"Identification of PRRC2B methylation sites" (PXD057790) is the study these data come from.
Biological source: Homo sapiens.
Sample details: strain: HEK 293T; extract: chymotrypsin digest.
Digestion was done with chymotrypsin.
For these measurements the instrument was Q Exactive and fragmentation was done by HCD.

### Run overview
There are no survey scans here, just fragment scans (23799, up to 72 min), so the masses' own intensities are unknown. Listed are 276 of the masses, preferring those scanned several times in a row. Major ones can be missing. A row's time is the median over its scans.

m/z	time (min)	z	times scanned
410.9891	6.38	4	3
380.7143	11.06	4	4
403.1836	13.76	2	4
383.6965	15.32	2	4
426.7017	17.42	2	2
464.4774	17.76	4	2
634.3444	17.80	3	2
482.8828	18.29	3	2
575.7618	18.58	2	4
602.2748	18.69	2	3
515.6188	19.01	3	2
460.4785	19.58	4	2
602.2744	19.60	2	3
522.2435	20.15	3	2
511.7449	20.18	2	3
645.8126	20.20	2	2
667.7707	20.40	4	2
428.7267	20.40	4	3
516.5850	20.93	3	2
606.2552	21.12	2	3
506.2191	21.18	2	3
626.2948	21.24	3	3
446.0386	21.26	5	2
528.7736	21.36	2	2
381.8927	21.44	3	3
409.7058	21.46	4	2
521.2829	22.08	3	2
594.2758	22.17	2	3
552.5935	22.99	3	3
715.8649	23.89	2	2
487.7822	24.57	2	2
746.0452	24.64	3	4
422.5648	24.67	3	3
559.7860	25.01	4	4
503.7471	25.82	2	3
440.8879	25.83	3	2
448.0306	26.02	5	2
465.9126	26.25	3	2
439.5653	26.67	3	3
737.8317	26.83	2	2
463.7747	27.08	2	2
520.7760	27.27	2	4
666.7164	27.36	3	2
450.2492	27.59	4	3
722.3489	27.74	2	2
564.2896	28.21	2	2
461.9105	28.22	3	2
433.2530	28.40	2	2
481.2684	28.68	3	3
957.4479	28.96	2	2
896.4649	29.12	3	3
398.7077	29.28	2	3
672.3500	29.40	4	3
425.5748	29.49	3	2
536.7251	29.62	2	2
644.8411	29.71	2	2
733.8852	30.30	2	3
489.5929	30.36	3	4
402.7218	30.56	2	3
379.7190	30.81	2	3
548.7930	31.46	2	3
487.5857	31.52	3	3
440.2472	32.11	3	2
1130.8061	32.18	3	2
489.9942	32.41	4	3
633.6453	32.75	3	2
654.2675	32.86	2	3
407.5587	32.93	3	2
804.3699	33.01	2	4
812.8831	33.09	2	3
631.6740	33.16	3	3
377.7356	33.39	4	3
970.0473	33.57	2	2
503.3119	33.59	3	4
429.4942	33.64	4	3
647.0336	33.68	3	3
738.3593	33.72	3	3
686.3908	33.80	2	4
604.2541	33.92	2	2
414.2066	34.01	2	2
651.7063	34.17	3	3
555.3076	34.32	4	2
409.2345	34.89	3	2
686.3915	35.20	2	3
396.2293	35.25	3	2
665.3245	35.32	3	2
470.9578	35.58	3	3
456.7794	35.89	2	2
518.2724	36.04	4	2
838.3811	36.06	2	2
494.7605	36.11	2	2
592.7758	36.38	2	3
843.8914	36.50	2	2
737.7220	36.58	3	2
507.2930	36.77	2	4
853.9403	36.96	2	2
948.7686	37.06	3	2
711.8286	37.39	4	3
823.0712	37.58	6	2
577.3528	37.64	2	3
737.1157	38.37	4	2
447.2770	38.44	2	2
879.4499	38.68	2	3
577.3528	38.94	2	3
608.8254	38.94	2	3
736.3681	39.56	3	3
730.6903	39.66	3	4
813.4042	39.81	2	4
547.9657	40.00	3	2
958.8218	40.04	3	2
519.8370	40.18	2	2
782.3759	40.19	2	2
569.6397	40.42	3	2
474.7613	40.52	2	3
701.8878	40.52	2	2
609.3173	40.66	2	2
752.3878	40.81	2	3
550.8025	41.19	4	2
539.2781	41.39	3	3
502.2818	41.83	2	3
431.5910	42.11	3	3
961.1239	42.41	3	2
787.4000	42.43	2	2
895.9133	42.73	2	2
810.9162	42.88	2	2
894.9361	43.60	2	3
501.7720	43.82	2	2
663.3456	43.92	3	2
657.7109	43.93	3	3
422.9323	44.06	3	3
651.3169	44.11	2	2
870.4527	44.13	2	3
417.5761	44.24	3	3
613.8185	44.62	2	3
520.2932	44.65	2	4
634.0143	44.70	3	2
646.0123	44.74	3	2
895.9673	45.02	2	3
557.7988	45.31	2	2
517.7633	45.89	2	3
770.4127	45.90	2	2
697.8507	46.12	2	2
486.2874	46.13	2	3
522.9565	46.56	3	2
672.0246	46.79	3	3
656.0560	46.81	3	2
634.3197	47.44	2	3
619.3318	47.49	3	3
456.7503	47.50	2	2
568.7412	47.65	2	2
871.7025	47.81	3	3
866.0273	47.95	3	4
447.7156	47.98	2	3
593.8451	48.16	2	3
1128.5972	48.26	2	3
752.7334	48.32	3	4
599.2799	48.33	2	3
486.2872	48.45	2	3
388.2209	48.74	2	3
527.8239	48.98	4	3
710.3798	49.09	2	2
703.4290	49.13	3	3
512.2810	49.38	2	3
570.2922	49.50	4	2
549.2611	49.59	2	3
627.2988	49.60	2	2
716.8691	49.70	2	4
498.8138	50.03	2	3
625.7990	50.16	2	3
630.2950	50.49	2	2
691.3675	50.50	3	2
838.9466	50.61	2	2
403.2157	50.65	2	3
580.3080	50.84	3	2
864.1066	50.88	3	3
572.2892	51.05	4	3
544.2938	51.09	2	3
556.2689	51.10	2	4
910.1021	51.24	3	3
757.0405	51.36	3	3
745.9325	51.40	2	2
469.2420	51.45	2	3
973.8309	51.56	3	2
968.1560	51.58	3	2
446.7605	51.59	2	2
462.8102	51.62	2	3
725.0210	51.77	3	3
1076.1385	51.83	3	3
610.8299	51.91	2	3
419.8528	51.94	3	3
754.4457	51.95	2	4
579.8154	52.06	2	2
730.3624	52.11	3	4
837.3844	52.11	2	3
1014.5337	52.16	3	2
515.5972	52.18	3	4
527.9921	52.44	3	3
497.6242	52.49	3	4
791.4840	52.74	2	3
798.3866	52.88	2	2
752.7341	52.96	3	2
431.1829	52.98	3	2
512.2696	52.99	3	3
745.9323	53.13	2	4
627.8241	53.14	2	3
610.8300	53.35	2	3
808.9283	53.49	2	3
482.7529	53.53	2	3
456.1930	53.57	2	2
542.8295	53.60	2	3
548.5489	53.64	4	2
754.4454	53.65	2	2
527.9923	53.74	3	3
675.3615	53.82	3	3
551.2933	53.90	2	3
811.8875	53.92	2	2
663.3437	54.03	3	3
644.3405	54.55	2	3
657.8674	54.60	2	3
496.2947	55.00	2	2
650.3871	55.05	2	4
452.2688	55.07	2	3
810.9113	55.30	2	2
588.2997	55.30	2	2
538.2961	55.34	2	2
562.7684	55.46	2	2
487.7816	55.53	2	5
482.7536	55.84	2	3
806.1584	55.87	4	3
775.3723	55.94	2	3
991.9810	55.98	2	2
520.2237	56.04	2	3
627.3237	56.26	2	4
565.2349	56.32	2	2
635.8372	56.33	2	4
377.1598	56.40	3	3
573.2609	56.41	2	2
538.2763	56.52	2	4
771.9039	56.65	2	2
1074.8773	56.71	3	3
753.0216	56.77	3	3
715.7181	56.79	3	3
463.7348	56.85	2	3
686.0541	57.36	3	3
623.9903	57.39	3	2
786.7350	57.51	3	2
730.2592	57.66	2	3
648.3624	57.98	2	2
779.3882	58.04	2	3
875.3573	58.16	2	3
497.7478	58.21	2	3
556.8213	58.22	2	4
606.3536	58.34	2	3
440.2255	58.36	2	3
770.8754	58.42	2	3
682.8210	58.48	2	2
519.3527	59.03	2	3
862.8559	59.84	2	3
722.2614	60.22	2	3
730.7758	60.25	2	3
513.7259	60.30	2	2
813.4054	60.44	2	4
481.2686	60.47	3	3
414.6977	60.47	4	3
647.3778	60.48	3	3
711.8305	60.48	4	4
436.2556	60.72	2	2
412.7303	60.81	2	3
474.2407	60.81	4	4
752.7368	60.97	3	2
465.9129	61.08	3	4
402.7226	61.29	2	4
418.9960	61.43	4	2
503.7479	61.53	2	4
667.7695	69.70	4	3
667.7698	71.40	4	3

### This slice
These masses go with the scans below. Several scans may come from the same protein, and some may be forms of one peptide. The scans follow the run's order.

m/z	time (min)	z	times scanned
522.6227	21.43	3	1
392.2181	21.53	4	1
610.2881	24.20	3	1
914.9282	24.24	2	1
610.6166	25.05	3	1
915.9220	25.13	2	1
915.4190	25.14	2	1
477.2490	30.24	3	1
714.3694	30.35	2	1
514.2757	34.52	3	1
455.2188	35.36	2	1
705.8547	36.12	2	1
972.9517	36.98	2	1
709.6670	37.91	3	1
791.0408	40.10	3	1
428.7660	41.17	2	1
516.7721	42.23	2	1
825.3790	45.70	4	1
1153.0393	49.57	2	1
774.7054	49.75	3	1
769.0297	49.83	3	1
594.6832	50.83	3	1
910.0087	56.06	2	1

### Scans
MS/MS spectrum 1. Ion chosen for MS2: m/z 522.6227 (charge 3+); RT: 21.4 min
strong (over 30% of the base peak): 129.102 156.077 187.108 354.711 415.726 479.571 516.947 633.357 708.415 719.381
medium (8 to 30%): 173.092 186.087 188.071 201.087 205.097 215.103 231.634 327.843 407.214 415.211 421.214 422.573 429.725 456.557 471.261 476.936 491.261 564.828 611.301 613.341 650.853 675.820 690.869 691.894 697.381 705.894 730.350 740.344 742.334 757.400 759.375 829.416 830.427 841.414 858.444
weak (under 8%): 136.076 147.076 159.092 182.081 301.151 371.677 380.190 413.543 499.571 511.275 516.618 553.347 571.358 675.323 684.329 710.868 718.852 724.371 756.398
Assignments: y1 at 156.08 | y6 at 708.42 | y6++ at 354.71 | y12++ at 633.36 | y12+++ at 422.57 | y13++ at 690.87 | y14++ at 719.38 | b3 at 301.15 | b8 at 759.38 | b8++ at 380.19 | b9 at 858.44 | b9++ at 429.73 | b14++ at 705.89 | y14-NH3++ at 710.87 | b8-NH3++ at 371.68 | b9-NH3 at 841.41 | b9-NH3++ at 421.21 | b14-NH3++ at 697.38 | parent-H2O+++ at 516.62 | parent-NH3+++ at 516.95 | PSRVI internal at 553.35
Putative peptide: KGDSRSAGVPSRVIH
Conf.: 90%
Other candidates: none in contention
Source protein: Polypyrimidine tract-binding protein 1 (PTBP1, P26599)

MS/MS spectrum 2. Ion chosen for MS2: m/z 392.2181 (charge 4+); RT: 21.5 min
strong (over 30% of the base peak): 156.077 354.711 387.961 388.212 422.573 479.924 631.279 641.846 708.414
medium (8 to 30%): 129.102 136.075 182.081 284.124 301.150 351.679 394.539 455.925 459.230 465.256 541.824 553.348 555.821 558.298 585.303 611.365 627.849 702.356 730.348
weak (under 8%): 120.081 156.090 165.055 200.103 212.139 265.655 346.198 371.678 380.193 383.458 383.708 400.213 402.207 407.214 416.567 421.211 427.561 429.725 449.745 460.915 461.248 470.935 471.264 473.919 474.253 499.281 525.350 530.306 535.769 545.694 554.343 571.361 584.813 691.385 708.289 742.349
Same neutral mass as scan 1, at another charge and at about the same time. Recurring here: that scan's b3, b8++, b9++, y1, y6, y6++ and y12+++.
Assignments: y1 at 156.08 | y5 at 611.37 | y6 at 708.41 | y6++ at 354.71 | y12+++ at 422.57 | y13+++ at 460.92 | y14+++ at 479.92 | b3 at 301.15 | b7 at 702.36 | b7++ at 351.68 | b8++ at 380.19 | b9++ at 429.73 | b12+++ at 400.21 | b14+++ at 470.94 | y6-NH3 at 691.39 | y6-NH3++ at 346.20 | b3-NH3 at 284.12 | b8-NH3 at 742.35 | b8-NH3++ at 371.68 | b9-NH3++ at 421.21 | parent-NH3++++ at 387.96 | SRSA internal at 402.21 | PSRVI internal at 553.35 | parent-NH3++++ M+1 at 388.21 | y13+++ M+1 at 461.25
Putative peptide: KGDSRSAGVPSRVIH
Conf.: 99%
Other candidates: none in contention
Source protein: Polypyrimidine tract-binding protein 1 (PTBP1, P26599)

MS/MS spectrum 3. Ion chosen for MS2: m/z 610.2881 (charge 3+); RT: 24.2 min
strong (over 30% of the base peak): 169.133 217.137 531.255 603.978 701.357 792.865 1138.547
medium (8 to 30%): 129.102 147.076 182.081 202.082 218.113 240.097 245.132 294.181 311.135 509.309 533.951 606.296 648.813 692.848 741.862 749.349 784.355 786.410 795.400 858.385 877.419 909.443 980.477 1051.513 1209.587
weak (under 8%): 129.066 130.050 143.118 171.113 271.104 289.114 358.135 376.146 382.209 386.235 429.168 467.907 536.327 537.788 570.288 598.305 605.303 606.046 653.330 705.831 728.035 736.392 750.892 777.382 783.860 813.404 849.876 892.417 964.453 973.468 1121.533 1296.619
Assignments: y2 at 294.18 | y4 at 509.31 | y7 at 795.40 | y8 at 909.44 | y9 at 980.48 | y10 at 1051.51 | y11 at 1138.55 | y12 at 1209.59 | y13 at 1296.62 | y13++ at 648.81 | y14++ at 705.83 | y15++ at 749.35 | y16++ at 792.87 | y17++ at 858.39 | b2 at 245.13 | y7-H2O at 777.38 | y8-NH3 at 892.42 | y16-H2O++ at 783.86 | y16-NH3++ at 784.36 | y17-NH3++ at 849.88 | a2 at 217.14 | SN internal at 202.08 | SSN-H2O internal at 271.10 | SSN internal at 289.11 | SSNS internal at 376.15
Putative peptide: IMSSNSASAANGNDSKKF
Conf.: 99%
Other candidates: none in contention
Source protein: Polypyrimidine tract-binding protein 1 (PTBP1, P26599)

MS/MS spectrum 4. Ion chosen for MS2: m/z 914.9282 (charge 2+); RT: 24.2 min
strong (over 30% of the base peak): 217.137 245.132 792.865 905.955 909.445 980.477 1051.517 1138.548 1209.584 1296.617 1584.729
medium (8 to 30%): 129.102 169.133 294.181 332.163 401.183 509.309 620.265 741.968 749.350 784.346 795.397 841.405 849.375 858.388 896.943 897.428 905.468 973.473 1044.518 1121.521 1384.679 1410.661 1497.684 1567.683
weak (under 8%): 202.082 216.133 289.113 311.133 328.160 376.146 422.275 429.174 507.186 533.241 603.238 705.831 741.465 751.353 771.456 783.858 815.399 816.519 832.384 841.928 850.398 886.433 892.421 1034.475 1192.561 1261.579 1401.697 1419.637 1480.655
Same neutral mass as scan 3, at another charge and at about the same time. Recurring here: that scan's y10, y11, y12, y13, y14++, y15++, y16++ and y17++.
Assignments: y2 at 294.18 | y3 at 422.28 | y4 at 509.31 | y7 at 795.40 | y8 at 909.45 | y9 at 980.48 | y10 at 1051.52 | y11 at 1138.55 | y12 at 1209.58 | y13 at 1296.62 | y14 at 1410.66 | y14++ at 705.83 | y15 at 1497.68 | y15++ at 749.35 | y16 at 1584.73 | y16++ at 792.87 | y17++ at 858.39 | b2 at 245.13 | b3 at 332.16 | b5 at 533.24 | b6 at 620.27 | b9 at 849.38 | b17++ at 832.38 | y8-NH3 at 892.42 | y11-NH3 at 1121.52 | y12-NH3 at 1192.56 | y15-NH3 at 1480.66 | y16-NH3 at 1567.68 | y16-H2O++ at 783.86 | y16-NH3++ at 784.35 | b4-H2O at 401.18 | b6-NH3 at 603.24 | a2 at 217.14 | SN internal at 202.08 | SK internal at 216.13 | SSN internal at 289.11 | SSNS internal at 376.15
Putative peptide: IMSSNSASAANGNDSKKF
Conf.: 99%
Other candidates: none in contention
Source protein: Polypyrimidine tract-binding protein 1 (PTBP1, P26599)

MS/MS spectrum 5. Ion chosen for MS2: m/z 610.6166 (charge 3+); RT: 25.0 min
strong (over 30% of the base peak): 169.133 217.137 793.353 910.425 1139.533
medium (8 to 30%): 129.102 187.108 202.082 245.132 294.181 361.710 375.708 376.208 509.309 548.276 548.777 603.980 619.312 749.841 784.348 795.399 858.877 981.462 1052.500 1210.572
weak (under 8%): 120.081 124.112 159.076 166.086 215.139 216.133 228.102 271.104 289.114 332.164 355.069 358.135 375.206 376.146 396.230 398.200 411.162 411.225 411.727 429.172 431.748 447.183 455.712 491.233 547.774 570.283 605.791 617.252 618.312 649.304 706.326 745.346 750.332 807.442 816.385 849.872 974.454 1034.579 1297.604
Against scan 3, this peptide measures about 0.99 Da heavier. The peaks in common include scan 3's b2, y2, y4 and y7. Moved by the same mass: scan 3's y8 to 910.43, y9 to 981.46, y10 to 1052.50, y11 to 1139.53, y12 to 1210.57.
Assignments: y1 at 166.09 | y2 at 294.18 | y4 at 509.31 | y7 at 795.40 | y7++ at 398.20 | y8 at 910.43 | y8++ at 455.71 | y9 at 981.46 | y9++ at 491.23 | y10 at 1052.50 | y11 at 1139.53 | y12 at 1210.57 | y12++ at 605.79 | y13 at 1297.60 | y13++ at 649.30 | y14++ at 706.33 | y15++ at 749.84 | y16++ at 793.35 | y17++ at 858.88 | b2 at 245.13 | b3 at 332.16 | y16-H2O++ at 784.35 | y17-H2O++ at 849.87 | a2 at 217.14 | SA internal at 159.08 | SN internal at 202.08 | SK internal at 216.13 | SSN-H2O internal at 271.10 | SSN internal at 289.11 | AN(+0.98)GN internal at 358.14 | SSNS internal at 376.15 | imm F at 120.08
Putative peptide: IMSSNSASAAN(+0.98)GNDSKKF
Conf.: 99%
Other candidates: none in contention
Source protein: Polypyrimidine tract-binding protein 1 (PTBP1, P26599)

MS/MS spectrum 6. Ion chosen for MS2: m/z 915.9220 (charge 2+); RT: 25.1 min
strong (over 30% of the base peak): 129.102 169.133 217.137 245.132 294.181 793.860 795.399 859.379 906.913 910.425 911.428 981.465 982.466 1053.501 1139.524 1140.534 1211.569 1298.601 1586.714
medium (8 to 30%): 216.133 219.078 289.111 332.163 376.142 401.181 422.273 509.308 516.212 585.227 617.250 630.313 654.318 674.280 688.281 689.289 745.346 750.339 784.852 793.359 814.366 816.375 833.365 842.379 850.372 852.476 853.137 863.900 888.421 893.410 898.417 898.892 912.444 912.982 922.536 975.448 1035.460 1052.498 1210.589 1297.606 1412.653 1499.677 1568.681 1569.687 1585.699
Assignments: y2 at 294.18 | y3 at 422.27 | y4 at 509.31 | y7 at 795.40 | y8 at 910.43 | y9 at 981.47 | y10 at 1052.50 | y11 at 1139.52 | y13 at 1297.61 | y16 at 1585.70 | y16++ at 793.36 | b2 at 245.13 | b3 at 332.16 | y8-NH3 at 893.41 | y16-NH3 at 1568.68 | y16-NH3++ at 784.85 | y17-NH3++ at 850.37 | b4-H2O at 401.18 | b5-NH3 at 516.21 | b7-NH3 at 674.28 | a2 at 217.14 | parent-NH3++ at 906.91 | SK internal at 216.13 | MS internal at 219.08 | SSN internal at 289.11 | y16++ M+1 at 793.86 | y8 M+1 at 911.43 | y9 M+1 at 982.47 | y10 M+1 at 1053.50 | y11 M+1 at 1140.53 | y13 M+1 at 1298.60 | y16-NH3 M+1 at 1569.69 | y16 M+1 at 1586.71
Putative peptide: IMSSNSASAAN(+0.98)GNDSKKF picked at isotope +1
Conf.: 90%
Other candidates: none in contention
Source protein: Polypyrimidine tract-binding protein 1 (PTBP1, P26599)

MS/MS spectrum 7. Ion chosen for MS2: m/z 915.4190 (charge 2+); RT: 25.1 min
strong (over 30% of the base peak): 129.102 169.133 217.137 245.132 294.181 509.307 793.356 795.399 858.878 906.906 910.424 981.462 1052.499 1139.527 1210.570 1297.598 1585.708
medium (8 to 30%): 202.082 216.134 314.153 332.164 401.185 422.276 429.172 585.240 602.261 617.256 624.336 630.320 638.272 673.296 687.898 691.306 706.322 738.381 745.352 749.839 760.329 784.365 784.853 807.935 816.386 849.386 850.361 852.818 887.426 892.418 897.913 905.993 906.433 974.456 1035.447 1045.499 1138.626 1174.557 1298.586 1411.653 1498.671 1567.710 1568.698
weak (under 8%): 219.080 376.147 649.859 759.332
The same neutral mass as scan 5, at another charge and at about the same time. Recurring here: scan 5's y10, y11, y12, y13, y14++, y15++, y16++ and y17++.
Assignments: y2 at 294.18 | y3 at 422.28 | y4 at 509.31 | y5 at 624.34 | y6 at 738.38 | y7 at 795.40 | y8 at 910.42 | y9 at 981.46 | y10 at 1052.50 | y11 at 1139.53 | y12 at 1210.57 | y13 at 1297.60 | y14 at 1411.65 | y14++ at 706.32 | y15 at 1498.67 | y15++ at 749.84 | y16 at 1585.71 | y16++ at 793.36 | y17++ at 858.88 | b2 at 245.13 | b3 at 332.16 | b7 at 691.31 | b11 at 1035.45 | y8-H2O at 892.42 | y16-H2O at 1567.71 | y17-NH3++ at 850.36 | b3-H2O at 314.15 | b4-H2O at 401.19 | b6-H2O at 602.26 | b7-H2O at 673.30 | b8-H2O at 760.33 | a2 at 217.14 | parent-NH3++ at 906.91 | SN internal at 202.08 | SK internal at 216.13 | MS internal at 219.08 | SSNS internal at 376.15
Putative peptide: IMSSNSASAAN(+0.98)GNDSKKF
Conf.: 99%
Other candidates: none in contention
Source protein: Polypyrimidine tract-binding protein 1 (PTBP1, P26599)

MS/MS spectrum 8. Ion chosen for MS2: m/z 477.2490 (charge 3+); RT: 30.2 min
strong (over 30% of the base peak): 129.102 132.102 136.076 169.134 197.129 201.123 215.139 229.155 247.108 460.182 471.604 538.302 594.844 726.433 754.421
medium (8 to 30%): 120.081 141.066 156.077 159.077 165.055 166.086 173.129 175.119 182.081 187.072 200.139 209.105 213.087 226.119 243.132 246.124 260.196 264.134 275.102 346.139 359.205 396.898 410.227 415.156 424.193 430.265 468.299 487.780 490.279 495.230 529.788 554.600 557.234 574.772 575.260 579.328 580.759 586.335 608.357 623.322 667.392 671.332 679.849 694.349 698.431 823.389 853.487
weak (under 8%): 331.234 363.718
Assignments: y1 at 132.10 | y2 at 260.20 | y3 at 331.23 | y4 at 468.30 | y6 at 667.39 | y7 at 754.42 | y8 at 853.49 | y5-NH3 at 579.33 | b2-NH3 at 275.10 | b3-NH3 at 346.14 | b4-H2O at 460.18 | b5-H2O at 557.23 | a2 at 264.13 | SAQH internal at 424.19 | imm Y at 136.08
Putative peptide: QYADPVSAQHAKL picked at isotope +2
Conf.: 99%
Other candidates: none in contention
Source protein: Polypyrimidine tract-binding protein 1 (PTBP1, P26599)

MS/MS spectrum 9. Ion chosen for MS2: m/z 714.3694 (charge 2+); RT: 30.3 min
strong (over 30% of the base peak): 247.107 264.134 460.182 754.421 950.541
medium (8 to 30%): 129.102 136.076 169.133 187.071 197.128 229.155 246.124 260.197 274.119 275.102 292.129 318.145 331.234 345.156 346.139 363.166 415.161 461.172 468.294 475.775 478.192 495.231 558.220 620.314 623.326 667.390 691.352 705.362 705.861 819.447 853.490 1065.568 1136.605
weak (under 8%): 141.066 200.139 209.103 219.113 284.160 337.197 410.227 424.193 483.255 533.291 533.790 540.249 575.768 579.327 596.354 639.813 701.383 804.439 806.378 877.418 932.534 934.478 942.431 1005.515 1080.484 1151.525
Assignments: y2 at 260.20 | y3 at 331.23 | y4 at 468.29 | y5 at 596.35 | y6 at 667.39 | y7 at 754.42 | y8 at 853.49 | y9 at 950.54 | y9++ at 475.78 | y10 at 1065.57 | y10++ at 533.29 | y11 at 1136.61 | b2 at 292.13 | b3 at 363.17 | b4 at 478.19 | y5-NH3 at 579.33 | y9-H2O at 932.53 | b2-H2O at 274.12 | b2-NH3 at 275.10 | b3-H2O at 345.16 | b3-NH3 at 346.14 | b4-H2O at 460.18 | b4-NH3 at 461.17 | b5-NH3 at 558.22 | b9-H2O at 942.43 | b10-H2O++ at 540.25 | b11-H2O++ at 575.77 | b12-H2O++ at 639.81 | a2 at 264.13 | parent-H2O++ at 705.36 | PV-CO internal at 169.13 | AD internal at 187.07 | PV internal at 197.13 | AK internal at 200.14 | HA internal at 209.10 | PVS internal at 284.16 | HAK internal at 337.20 | SAQH internal at 424.19 | PVSAQ internal at 483.26 | PVSAQH internal at 620.31 | imm Y at 136.08 | y10++ M+1 at 533.79 | parent-H2O++ M+1 at 705.86
Putative peptide: QYADPVSAQHAKL
Conf.: 99%
Other candidates: none in contention
Source protein: Polypyrimidine tract-binding protein 1 (PTBP1, P26599)

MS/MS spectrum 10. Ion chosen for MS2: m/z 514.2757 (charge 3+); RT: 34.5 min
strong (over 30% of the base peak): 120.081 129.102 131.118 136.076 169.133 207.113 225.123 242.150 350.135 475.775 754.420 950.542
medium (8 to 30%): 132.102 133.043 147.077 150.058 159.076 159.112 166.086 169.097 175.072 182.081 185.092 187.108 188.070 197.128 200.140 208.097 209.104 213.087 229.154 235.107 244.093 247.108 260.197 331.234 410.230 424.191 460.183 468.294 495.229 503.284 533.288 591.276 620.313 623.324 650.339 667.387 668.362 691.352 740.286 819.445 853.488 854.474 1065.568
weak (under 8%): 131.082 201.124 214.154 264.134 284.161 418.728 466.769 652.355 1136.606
Relative to scan 9, the neutral mass is about 113.08 Da heavier. Shared peaks include scan 9's y6, y7, y8, y9, y9++, y10, y10++ and y11. Shifted by that mass: that scan's b4 to 591.28 (b5 here).
Assignments: y1 at 132.10 | y2 at 260.20 | y3 at 331.23 | y4 at 468.29 | y6 at 667.39 | y7 at 754.42 | y8 at 853.49 | y9 at 950.54 | y9++ at 475.78 | y10 at 1065.57 | y10++ at 533.29 | y11 at 1136.61 | y12++ at 650.34 | b2 at 242.15 | b5 at 591.28 | y9-H2O++ at 466.77 | b2-NH3 at 225.12 | a2 at 214.15 | SA-CO internal at 131.08 | SA internal at 159.08 | VS-CO internal at 159.11 | VS-H2O internal at 169.10 | PV-CO internal at 169.13 | DP-CO internal at 185.09 | VS internal at 187.11 | PV internal at 197.13 | AK internal at 200.14 | YA-CO internal at 207.11 | HA internal at 209.10 | DP internal at 213.09 | YA internal at 235.11 | PVS internal at 284.16 | YAD internal at 350.14 | SAQH internal at 424.19 | PVSAQH internal at 620.31 | imm Y at 136.08
Putative peptide: LQYADPVSAQHAKL
Conf.: 99%
Other candidates: none in contention
Source protein: Polypyrimidine tract-binding protein 1 (PTBP1, P26599)

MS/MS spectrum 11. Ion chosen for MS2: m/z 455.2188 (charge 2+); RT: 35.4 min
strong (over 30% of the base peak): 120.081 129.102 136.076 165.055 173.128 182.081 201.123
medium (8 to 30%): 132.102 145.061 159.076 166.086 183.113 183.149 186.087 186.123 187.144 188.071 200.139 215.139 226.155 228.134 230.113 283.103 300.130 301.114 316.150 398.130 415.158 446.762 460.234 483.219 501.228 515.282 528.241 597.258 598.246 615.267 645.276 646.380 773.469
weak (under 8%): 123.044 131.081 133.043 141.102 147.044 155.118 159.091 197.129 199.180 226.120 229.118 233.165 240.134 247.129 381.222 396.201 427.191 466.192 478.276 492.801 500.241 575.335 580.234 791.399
Assignments: y1 at 182.08 | b2 at 201.12 | b3 at 316.15 | b5 at 501.23 | b6 at 615.27 | b2-H2O at 183.11 | b5-H2O at 483.22 | b6-H2O at 597.26 | b6-NH3 at 598.25 | a2 at 173.13 | GQN internal at 300.13 | DGQ internal at 301.11 | DGQN internal at 415.16 | imm Y at 136.08
Putative peptide: SLDGQNIY
Conf.: 99%
Other candidates: none in contention
Source protein: Polypyrimidine tract-binding protein 1 (PTBP1, P26599)

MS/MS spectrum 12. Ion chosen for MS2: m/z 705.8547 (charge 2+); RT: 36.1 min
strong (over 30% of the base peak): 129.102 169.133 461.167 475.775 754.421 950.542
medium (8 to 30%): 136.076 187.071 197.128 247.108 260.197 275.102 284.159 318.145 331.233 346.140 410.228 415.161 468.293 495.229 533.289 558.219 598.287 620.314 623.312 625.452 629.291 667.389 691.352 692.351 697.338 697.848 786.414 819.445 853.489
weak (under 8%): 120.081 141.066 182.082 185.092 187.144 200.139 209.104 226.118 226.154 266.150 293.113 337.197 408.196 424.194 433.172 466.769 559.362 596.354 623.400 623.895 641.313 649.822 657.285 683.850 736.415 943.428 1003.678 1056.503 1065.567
Relative to scan 9, the neutral mass is about 17.03 Da lighter. The peaks in common include scan 9's y5, y6, y7, y8, y9, y9++, y10 and y10++. Moved by the same mass: scan 9's b2 to 275.10, b3 to 346.14, b4 to 461.17.
Assignments: y2 at 260.20 | y3 at 331.23 | y4 at 468.29 | y5 at 596.35 | y6 at 667.39 | y7 at 754.42 | y8 at 853.49 | y9 at 950.54 | y9++ at 475.78 | y10 at 1065.57 | y10++ at 533.29 | b2 at 275.10 | b3 at 346.14 | b4 at 461.17 | b5 at 558.22 | b6 at 657.29 | y7-H2O at 736.42 | y9-H2O++ at 466.77 | a2 at 247.11 | a3 at 318.15 | a4 at 433.17 | a6 at 629.29 | parent-NH3++ at 697.34 | PV-CO internal at 169.13 | AD internal at 187.07 | PV internal at 197.13 | AK internal at 200.14 | HA internal at 209.10 | PVS-H2O internal at 266.15 | PVS internal at 284.16 | HAK internal at 337.20 | AQHA internal at 408.20 | SAQH internal at 424.19 | PVSAQH internal at 620.31 | imm Y at 136.08
Putative peptide: (-17.03)-QYADPVSAQHAKL
Conf.: 99%
Other candidates: none in contention
Source protein: Polypyrimidine tract-binding protein 1 (PTBP1, P26599)

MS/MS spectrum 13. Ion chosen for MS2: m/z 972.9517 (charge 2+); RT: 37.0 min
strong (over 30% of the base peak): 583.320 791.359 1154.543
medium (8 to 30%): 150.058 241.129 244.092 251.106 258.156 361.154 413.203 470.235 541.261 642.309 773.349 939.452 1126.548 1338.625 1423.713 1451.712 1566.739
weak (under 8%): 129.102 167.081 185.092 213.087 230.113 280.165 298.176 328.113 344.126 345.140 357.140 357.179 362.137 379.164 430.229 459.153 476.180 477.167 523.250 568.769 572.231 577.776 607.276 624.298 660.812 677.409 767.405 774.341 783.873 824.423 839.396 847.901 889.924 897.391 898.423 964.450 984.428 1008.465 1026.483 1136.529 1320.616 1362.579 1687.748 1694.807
Assignments: y1 at 150.06 | y2 at 251.11 | y3 at 379.16 | y5 at 607.28 | y7 at 791.36 | y13 at 1362.58 | y16 at 1687.75 | b2 at 258.16 | b4 at 470.24 | b5 at 583.32 | b7 at 767.41 | b8 at 824.42 | b9 at 939.45 | b10 at 1026.48 | b11 at 1154.54 | b11++ at 577.78 | b13 at 1338.63 | b14 at 1451.71 | b15 at 1566.74 | b15++ at 783.87 | b16 at 1694.81 | b16++ at 847.90 | b17++ at 898.42 | y3-H2O at 361.15 | y3-NH3 at 362.14 | y4-H2O at 476.18 | y4-NH3 at 477.17 | y7-H2O at 773.35 | b2-NH3 at 241.13 | b10-H2O at 1008.47 | b11-H2O at 1136.53 | b11-H2O++ at 568.77 | b13-H2O at 1320.62 | b13-H2O++ at 660.81 | b16-NH3++ at 839.40 | a11 at 1126.55 | a14 at 1423.71 | PS-H2O internal at 167.08 | PS internal at 185.09 | PD internal at 213.09 | QT internal at 230.11 | DQ internal at 244.09 | LPS-H2O internal at 280.17 | LPS internal at 298.18 | DQT internal at 345.14 | PSGD internal at 357.14 | LDQ internal at 357.18 | DLPS internal at 413.20 | PSLDQ internal at 541.26 | PSGDSQ internal at 572.23 | PSLDQT internal at 642.31
Putative peptide: TRPDLPSGDSQPSLDQTM
Conf.: 99%
Other candidates: none in contention
Source protein: Polypyrimidine tract-binding protein 1 (PTBP1, P26599)

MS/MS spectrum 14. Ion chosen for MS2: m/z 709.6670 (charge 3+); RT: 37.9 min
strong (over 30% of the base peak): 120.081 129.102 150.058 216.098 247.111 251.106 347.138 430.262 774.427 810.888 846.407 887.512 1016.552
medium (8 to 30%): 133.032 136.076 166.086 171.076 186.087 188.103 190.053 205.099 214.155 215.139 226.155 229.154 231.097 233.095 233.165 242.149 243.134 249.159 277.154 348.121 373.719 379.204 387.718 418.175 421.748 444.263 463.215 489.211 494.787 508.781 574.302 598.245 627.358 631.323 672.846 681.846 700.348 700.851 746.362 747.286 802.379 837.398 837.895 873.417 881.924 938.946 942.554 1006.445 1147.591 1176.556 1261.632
Assignments: y1 at 150.06 | y2 at 251.11 | b6 at 627.36 | b7 at 774.43 | b7++ at 387.72 | b8 at 887.51 | b8++ at 444.26 | b9 at 1016.55 | b9++ at 508.78 | b10 at 1147.59 | b10++ at 574.30 | b11 at 1261.63 | b11++ at 631.32 | b12++ at 681.85 | b13++ at 746.36 | b14++ at 810.89 | b15++ at 846.41 | b16++ at 881.92 | b17++ at 938.95 | y2-H2O at 233.10 | y3-H2O at 347.14 | y3-NH3 at 348.12 | y4-H2O at 418.18 | y5-H2O at 489.21 | b7-NH3++ at 379.20 | b12-H2O++ at 672.85 | b14-NH3++ at 802.38 | b15-H2O++ at 837.40 | b15-NH3++ at 837.90 | b16-NH3++ at 873.42 | AN internal at 186.09 | NT-CO internal at 188.10 | IE-CO internal at 215.14 | NT internal at 216.10 | TE internal at 231.10 | IE internal at 243.13 | imm F at 120.08
Putative peptide: KGKNQAFIEMNTEEAANTM
Conf.: 99%
Other candidates: none in contention
Source protein: Polypyrimidine tract-binding protein 1 (PTBP1, P26599)

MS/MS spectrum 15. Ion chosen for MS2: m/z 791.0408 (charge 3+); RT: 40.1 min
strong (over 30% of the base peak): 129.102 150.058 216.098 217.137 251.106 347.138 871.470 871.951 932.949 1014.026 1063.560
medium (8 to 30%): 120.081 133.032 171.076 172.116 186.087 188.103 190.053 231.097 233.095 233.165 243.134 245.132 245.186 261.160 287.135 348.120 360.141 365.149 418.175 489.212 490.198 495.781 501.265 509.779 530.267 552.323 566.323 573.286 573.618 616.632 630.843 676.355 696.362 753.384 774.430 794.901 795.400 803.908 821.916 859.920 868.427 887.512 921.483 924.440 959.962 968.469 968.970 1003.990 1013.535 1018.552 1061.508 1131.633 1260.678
Relative to scan 14, this peptide measures about 244.12 Da heavier. Recurring here: that scan's y1 and y2. Moved by the same mass, divided by the ion's charge: that scan's b7 to 1018.55 (b9 here), b7++ to 509.78 (b9++ here), b8 to 1131.63 (b10 here), b8++ to 566.32 (b10++ here), b9 to 1260.68 (b11 here).
Assignments: y1 at 150.06 | y2 at 251.11 | y3 at 365.15 | b2 at 245.13 | b9 at 1018.55 | b9++ at 509.78 | b10 at 1131.63 | b10++ at 566.32 | b11 at 1260.68 | b11++ at 630.84 | b12++ at 696.36 | b13++ at 753.38 | b14++ at 803.91 | b15++ at 868.43 | b16++ at 932.95 | b17++ at 968.47 | b18++ at 1003.99 | y2-H2O at 233.10 | y3-H2O at 347.14 | y3-NH3 at 348.12 | y4-H2O at 418.18 | y5-H2O at 489.21 | y5-NH3 at 490.20 | b9-NH3++ at 501.27 | b14-H2O++ at 794.90 | b14-NH3++ at 795.40 | b15-NH3++ at 859.92 | b16-NH3++ at 924.44 | b17-NH3++ at 959.96 | a2 at 217.14 | AN internal at 186.09 | NT-CO internal at 188.10 | NT internal at 216.10 | TE internal at 231.10 | FI-CO internal at 233.17 | IE internal at 243.13 | FI internal at 261.16 | ANT internal at 287.14 | TEE internal at 360.14 | imm F at 120.08 | b17++ M+1 at 968.97
Putative peptide: MLKGKNQAFIEMNTEEAANTM
Conf.: 99%
Other candidates: none in contention
Source protein: Polypyrimidine tract-binding protein 1 (PTBP1, P26599)

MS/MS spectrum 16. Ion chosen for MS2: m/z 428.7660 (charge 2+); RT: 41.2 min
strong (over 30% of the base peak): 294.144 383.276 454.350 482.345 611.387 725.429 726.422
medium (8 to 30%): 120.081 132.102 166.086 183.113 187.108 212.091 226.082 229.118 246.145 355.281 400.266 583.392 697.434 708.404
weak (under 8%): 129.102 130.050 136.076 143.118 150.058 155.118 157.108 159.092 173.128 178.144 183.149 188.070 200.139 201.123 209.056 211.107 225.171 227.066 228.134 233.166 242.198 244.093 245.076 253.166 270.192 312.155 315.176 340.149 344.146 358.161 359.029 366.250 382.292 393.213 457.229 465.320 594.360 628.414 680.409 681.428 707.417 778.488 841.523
Assignments: y1 at 132.10 | y2 at 246.15 | b2 at 270.19 | b3 at 383.28 | b4 at 482.35 | b5 at 611.39 | b6 at 725.43 | y2-H2O at 228.13 | y2-NH3 at 229.12 | y3-NH3 at 358.16 | y4-NH3 at 457.23 | b2-NH3 at 253.17 | b3-NH3 at 366.25 | b4-NH3 at 465.32 | b4-NH3++ at 233.17 | b5-NH3 at 594.36 | b6-H2O at 707.42 | b6-NH3 at 708.40 | a2 at 242.20 | a3 at 355.28 | a4 at 454.35 | a5 at 583.39 | a6 at 697.43 | EN-H2O internal at 226.08 | EN internal at 244.09
Putative peptide: RIIVENL
Conf.: 65%
Other candidates: RLIVENL (prob. 25%)
I/L variants: identical fragment masses.
Source protein: Polypyrimidine tract-binding protein 1 (PTBP1, P26599) (or a close relative)

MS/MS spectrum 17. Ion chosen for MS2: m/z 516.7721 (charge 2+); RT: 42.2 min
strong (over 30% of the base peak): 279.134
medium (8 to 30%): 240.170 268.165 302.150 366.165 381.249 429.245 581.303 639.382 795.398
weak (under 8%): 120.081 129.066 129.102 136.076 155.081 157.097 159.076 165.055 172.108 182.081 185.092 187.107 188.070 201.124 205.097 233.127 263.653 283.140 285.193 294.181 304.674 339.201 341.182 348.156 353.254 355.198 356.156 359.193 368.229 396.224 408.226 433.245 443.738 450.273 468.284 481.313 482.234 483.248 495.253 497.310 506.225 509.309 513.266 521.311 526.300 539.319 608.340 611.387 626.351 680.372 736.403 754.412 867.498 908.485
Assignments: y1 at 182.08 | y2 at 279.13 | y3 at 366.17 | b2 at 129.07 | b4 at 283.14 | b5 at 396.22 | b6 at 509.31 | b9 at 754.41 | y3-H2O at 348.16 | y5-H2O at 506.23 | b9-H2O at 736.40 | a5 at 368.23 | a6 at 481.31 | PGI internal at 268.17 | APGI internal at 339.20 | ISAS internal at 359.19 | PGII internal at 381.25 | PGIIS internal at 468.28 | PGIISA internal at 539.32 | imm Y at 136.08
Putative peptide: GAPGIISASPY
Conf.: 70%
Other candidates: PGIISASPYAG (prob. 25%)
Different peptides fit this precursor.
Source protein: Polypyrimidine tract-binding protein 1 (PTBP1, P26599), if the peptide is right

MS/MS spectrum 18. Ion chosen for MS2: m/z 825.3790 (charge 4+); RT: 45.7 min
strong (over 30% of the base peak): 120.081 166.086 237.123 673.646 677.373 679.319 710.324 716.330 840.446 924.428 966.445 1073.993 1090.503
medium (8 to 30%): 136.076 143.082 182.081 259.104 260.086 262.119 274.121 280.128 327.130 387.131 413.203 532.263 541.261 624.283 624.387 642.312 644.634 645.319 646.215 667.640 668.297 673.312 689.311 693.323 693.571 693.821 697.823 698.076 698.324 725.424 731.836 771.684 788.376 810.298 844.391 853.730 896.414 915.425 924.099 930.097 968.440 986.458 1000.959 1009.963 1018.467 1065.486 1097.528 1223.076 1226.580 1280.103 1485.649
Assignments: y1 at 166.09 | y2 at 237.12 | y9 at 968.44 | b5++ at 280.13 | b12++ at 731.84 | b13++ at 788.38 | b17++ at 966.45 | b17+++ at 644.63 | b18++ at 1009.96 | b18+++ at 673.65 | b19++ at 1073.99 | b19+++ at 716.33 | b23++ at 1280.10 | b23+++ at 853.73 | b6-NH3 at 698.32 | b18-H2O++ at 1000.96 | b19-NH3++ at 1065.49 | AA internal at 143.08 | SGD internal at 260.09 | MAA internal at 274.12 | DLPS internal at 413.20 | imm F at 120.08 | imm Y at 136.08
Putative peptide: NNDKSRDYTRPDLPSGDSQPSLDQ(+0.98)TMAAAF
Conf.: 85%
Other candidates: none in contention
Source protein: Polypyrimidine tract-binding protein 1 (PTBP1, P26599)

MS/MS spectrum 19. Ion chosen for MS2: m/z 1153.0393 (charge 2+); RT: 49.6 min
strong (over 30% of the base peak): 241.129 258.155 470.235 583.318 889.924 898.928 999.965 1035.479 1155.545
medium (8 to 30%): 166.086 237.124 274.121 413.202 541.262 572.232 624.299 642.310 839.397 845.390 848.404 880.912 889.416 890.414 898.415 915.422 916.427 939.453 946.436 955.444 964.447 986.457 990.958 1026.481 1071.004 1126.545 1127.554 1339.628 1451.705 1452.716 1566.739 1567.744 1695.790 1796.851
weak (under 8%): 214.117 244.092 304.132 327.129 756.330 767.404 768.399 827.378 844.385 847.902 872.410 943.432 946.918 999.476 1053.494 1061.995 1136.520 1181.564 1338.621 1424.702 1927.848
Relative to scan 13, this peptide measures about 360.18 Da heavier. Shared peaks include scan 13's b5, b7, b9, b10, b13, b14, b15 and b16++.
Assignments: y1 at 166.09 | y2 at 237.12 | b2 at 258.16 | b4 at 470.24 | b5 at 583.32 | b7 at 767.40 | b9 at 939.45 | b10 at 1026.48 | b13 at 1338.62 | b14 at 1451.71 | b15 at 1566.74 | b16++ at 847.90 | b2-NH3 at 241.13 | b11-H2O at 1136.52 | b16-NH3++ at 839.40 | b17-H2O++ at 889.42 | b19-NH3++ at 990.96 | b21-NH3++ at 1062.00 | AAA internal at 214.12 | MAA internal at 274.12 | TMA internal at 304.13 | DLPS internal at 413.20 | PSLDQ internal at 541.26 | PSGDSQ internal at 572.23 | PSLDQT internal at 642.31 | b16++ M+1 at 848.40 | b13 M+1 at 1339.63 | b14 M+1 at 1452.72
Putative peptide: TRPDLPSGDSQPSLDQTMAAAF
Conf.: 99%
Other candidates: none in contention
Source protein: Polypyrimidine tract-binding protein 1 (PTBP1, P26599)

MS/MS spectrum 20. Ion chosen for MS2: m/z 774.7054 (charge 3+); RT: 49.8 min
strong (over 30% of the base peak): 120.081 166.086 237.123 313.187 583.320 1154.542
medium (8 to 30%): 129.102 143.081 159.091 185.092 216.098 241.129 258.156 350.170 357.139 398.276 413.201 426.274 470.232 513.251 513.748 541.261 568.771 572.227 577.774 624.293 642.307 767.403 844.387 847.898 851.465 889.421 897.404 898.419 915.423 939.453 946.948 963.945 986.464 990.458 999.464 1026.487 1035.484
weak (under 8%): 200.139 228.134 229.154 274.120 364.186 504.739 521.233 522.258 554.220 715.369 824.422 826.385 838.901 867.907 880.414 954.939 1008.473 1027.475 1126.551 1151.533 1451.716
Assignments: y1 at 166.09 | y2 at 237.12 | b2 at 258.16 | b4 at 470.23 | b5 at 583.32 | b7 at 767.40 | b8 at 824.42 | b9 at 939.45 | b10 at 1026.49 | b10++ at 513.75 | b11 at 1154.54 | b11++ at 577.77 | b14 at 1451.72 | b16++ at 847.90 | b17++ at 898.42 | b2-NH3 at 241.13 | b10-H2O at 1008.47 | b10-H2O++ at 504.74 | b11-H2O++ at 568.77 | b16-H2O++ at 838.90 | b17-H2O++ at 889.42 | a11 at 1126.55 | AA internal at 143.08 | PS internal at 185.09 | SQ internal at 216.10 | PSGD internal at 357.14 | DLPS internal at 413.20 | PSLDQ internal at 541.26 | PSGDSQ internal at 572.23 | PSLDQT internal at 642.31 | imm F at 120.08
Putative peptide: TRPDLPSGDSQPSLDQTM(+15.99)AAAF picked at isotope +1
Conf.: 90%
Other candidates: none in contention
Source protein: Polypyrimidine tract-binding protein 1 (PTBP1, P26599)

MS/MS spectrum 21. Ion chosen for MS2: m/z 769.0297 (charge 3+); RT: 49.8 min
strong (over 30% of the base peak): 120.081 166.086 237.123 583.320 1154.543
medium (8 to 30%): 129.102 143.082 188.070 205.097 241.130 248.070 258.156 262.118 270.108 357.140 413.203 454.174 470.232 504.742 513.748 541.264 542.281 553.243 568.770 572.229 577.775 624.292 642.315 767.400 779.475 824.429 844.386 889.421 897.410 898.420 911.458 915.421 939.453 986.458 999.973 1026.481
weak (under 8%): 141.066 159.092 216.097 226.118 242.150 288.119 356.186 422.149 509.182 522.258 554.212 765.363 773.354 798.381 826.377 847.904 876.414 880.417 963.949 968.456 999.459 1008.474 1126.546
The same neutral mass as scan 19, in a different charge state and at about the same time. Recurring here: that scan's b4, b5, b7, b9, b10, b16++, y1 and y2.
Assignments: y1 at 166.09 | y2 at 237.12 | b2 at 258.16 | b4 at 470.23 | b5 at 583.32 | b7 at 767.40 | b8 at 824.43 | b9 at 939.45 | b10 at 1026.48 | b10++ at 513.75 | b11 at 1154.54 | b11++ at 577.78 | b16++ at 847.90 | b17++ at 898.42 | b18++ at 963.95 | b19++ at 999.46 | b2-NH3 at 241.13 | b10-H2O at 1008.47 | b10-H2O++ at 504.74 | b11-H2O++ at 568.77 | b17-H2O++ at 889.42 | a9 at 911.46 | a11 at 1126.55 | AA internal at 143.08 | SQ internal at 216.10 | QP internal at 226.12 | PSGD internal at 357.14 | DLPS internal at 413.20 | PSLDQ internal at 541.26 | PSGDSQ internal at 572.23 | imm F at 120.08
Putative peptide: TRPDLPSGDSQPSLDQTMAAAF
Conf.: 99%
Other candidates: none in contention
Source protein: Polypyrimidine tract-binding protein 1 (PTBP1, P26599)

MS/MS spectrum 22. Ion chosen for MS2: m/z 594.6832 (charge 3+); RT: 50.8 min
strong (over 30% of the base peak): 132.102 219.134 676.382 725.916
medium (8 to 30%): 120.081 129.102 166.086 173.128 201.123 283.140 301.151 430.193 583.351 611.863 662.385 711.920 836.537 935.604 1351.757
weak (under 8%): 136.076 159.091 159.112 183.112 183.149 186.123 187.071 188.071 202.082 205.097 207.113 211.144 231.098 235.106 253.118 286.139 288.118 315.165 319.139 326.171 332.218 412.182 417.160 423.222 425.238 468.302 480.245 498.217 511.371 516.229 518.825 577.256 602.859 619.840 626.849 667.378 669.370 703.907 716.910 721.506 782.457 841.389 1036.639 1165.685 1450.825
Assignments: y1 at 132.10 | y2 at 219.13 | y3 at 332.22 | b4 at 511.37 | b6 at 721.51 | b7 at 836.54 | b8 at 935.60 | b8++ at 468.30 | b9++ at 518.83 | b10 at 1165.69 | b10++ at 583.35 | b11++ at 611.86 | b12 at 1351.76 | b12++ at 676.38 | b13 at 1450.83 | b13++ at 725.92 | b14++ at 782.46 | y2-H2O at 201.12 | b11-H2O++ at 602.86 | b12-H2O++ at 667.38 | b13-H2O++ at 716.91 | LP-CO internal at 183.15 | EG internal at 187.07 | LP internal at 211.14 | TE internal at 231.10 | GEV internal at 286.14 | TEG internal at 288.12 | PID internal at 326.17 | TEGE internal at 417.16 | PIDV internal at 425.24
Putative peptide: IRKLPIDVTEGEVISL
Conf.: 99%
Other candidates: none in contention
Source protein: Polypyrimidine tract-binding protein 1 (PTBP1, P26599)

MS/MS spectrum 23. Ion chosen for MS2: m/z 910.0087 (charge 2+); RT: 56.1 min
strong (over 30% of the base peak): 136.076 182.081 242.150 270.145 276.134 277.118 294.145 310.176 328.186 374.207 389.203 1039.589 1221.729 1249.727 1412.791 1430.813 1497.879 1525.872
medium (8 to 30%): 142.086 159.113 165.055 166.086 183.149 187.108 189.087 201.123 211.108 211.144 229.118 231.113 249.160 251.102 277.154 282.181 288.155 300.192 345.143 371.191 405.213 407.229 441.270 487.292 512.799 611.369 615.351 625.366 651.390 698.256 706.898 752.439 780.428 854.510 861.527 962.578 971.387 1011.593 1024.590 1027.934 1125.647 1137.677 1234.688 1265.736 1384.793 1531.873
Assignments: y1 at 166.09 | y2 at 294.15 | y3 at 407.23 | y6 at 780.43 | y10 at 1234.69 | y12 at 1430.81 | y13 at 1531.87 | b2 at 189.09 | b3 at 288.16 | b4 at 389.20 | b8 at 854.51 | b10 at 1039.59 | b12 at 1249.73 | b12++ at 625.37 | b13 at 1412.79 | b13++ at 706.90 | b14 at 1525.87 | y2-H2O at 276.13 | y2-NH3 at 277.12 | b3-H2O at 270.15 | b4-H2O at 371.19 | a10 at 1011.59 | a12 at 1221.73 | a13 at 1384.79 | a14 at 1497.88 | SV-CO internal at 159.11 | PI-CO internal at 183.15 | SV internal at 187.11 | VT internal at 201.12 | PI internal at 211.14 | IQ internal at 242.15 | IY-CO internal at 249.16 | IY internal at 277.15 | PIY internal at 374.21 | YIQ internal at 405.21 | PIYI internal at 487.29 | PIYIQ internal at 615.35 | PVLRGQ internal at 651.39 | imm Y at 136.08
Putative peptide: TSVTPVLRGQPIYIQF
Conf.: 99%
Other candidates: none in contention
Source protein: Polypyrimidine tract-binding protein 1 (PTBP1, P26599)

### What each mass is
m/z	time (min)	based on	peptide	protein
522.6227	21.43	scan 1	KGDSRSAGVPSRVIH	PTBP1
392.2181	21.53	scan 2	KGDSRSAGVPSRVIH	PTBP1
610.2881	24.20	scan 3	IMSSNSASAANGNDSKKF	PTBP1
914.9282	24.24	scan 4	IMSSNSASAANGNDSKKF	PTBP1
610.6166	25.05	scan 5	IMSSNSASAAN(+0.98)GNDSKKF	PTBP1
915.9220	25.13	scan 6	IMSSNSASAAN(+0.98)GNDSKKF picked at isotope +1	PTBP1
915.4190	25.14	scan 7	IMSSNSASAAN(+0.98)GNDSKKF	PTBP1
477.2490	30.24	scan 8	QYADPVSAQHAKL picked at isotope +2	PTBP1
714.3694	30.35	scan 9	QYADPVSAQHAKL	PTBP1
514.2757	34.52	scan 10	LQYADPVSAQHAKL	PTBP1
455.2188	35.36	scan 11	SLDGQNIY	PTBP1
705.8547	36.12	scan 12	(-17.03)-QYADPVSAQHAKL	PTBP1
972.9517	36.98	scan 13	TRPDLPSGDSQPSLDQTM	PTBP1
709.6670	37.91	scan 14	KGKNQAFIEMNTEEAANTM	PTBP1
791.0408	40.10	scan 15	MLKGKNQAFIEMNTEEAANTM	PTBP1
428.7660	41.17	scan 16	RIIVENL (I or L uncertain)	PTBP1 (or a close relative)
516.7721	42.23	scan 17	GAPGIISASPY (uncertain)	PTBP1, if the peptide is right
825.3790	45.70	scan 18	NNDKSRDYTRPDLPSGDSQPSLDQ(+0.98)TMAAAF	PTBP1
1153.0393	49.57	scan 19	TRPDLPSGDSQPSLDQTMAAAF	PTBP1
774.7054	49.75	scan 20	TRPDLPSGDSQPSLDQTM(+15.99)AAAF picked at isotope +1	PTBP1
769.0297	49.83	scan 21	TRPDLPSGDSQPSLDQTMAAAF	PTBP1
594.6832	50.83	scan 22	IRKLPIDVTEGEVISL	PTBP1
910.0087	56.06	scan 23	TSVTPVLRGQPIYIQF	PTBP1

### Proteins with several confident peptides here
- Scans 1, 2, 3, 4, 5, 6, 7, 8, 9, 10, 11, 12, 13, 14, 15, 16, 18, 19, 20, 21, 22 and 23: 13 peptides of Polypyrimidine tract-binding protein 1 (PTBP1, P26599). These scans cover residues 30-78, 90-110, 115-130, 185-191, 226-247 and 268-297 of its 557 residues. 1 of the peptides could also come from a close relative. Scan 17 may belong here too.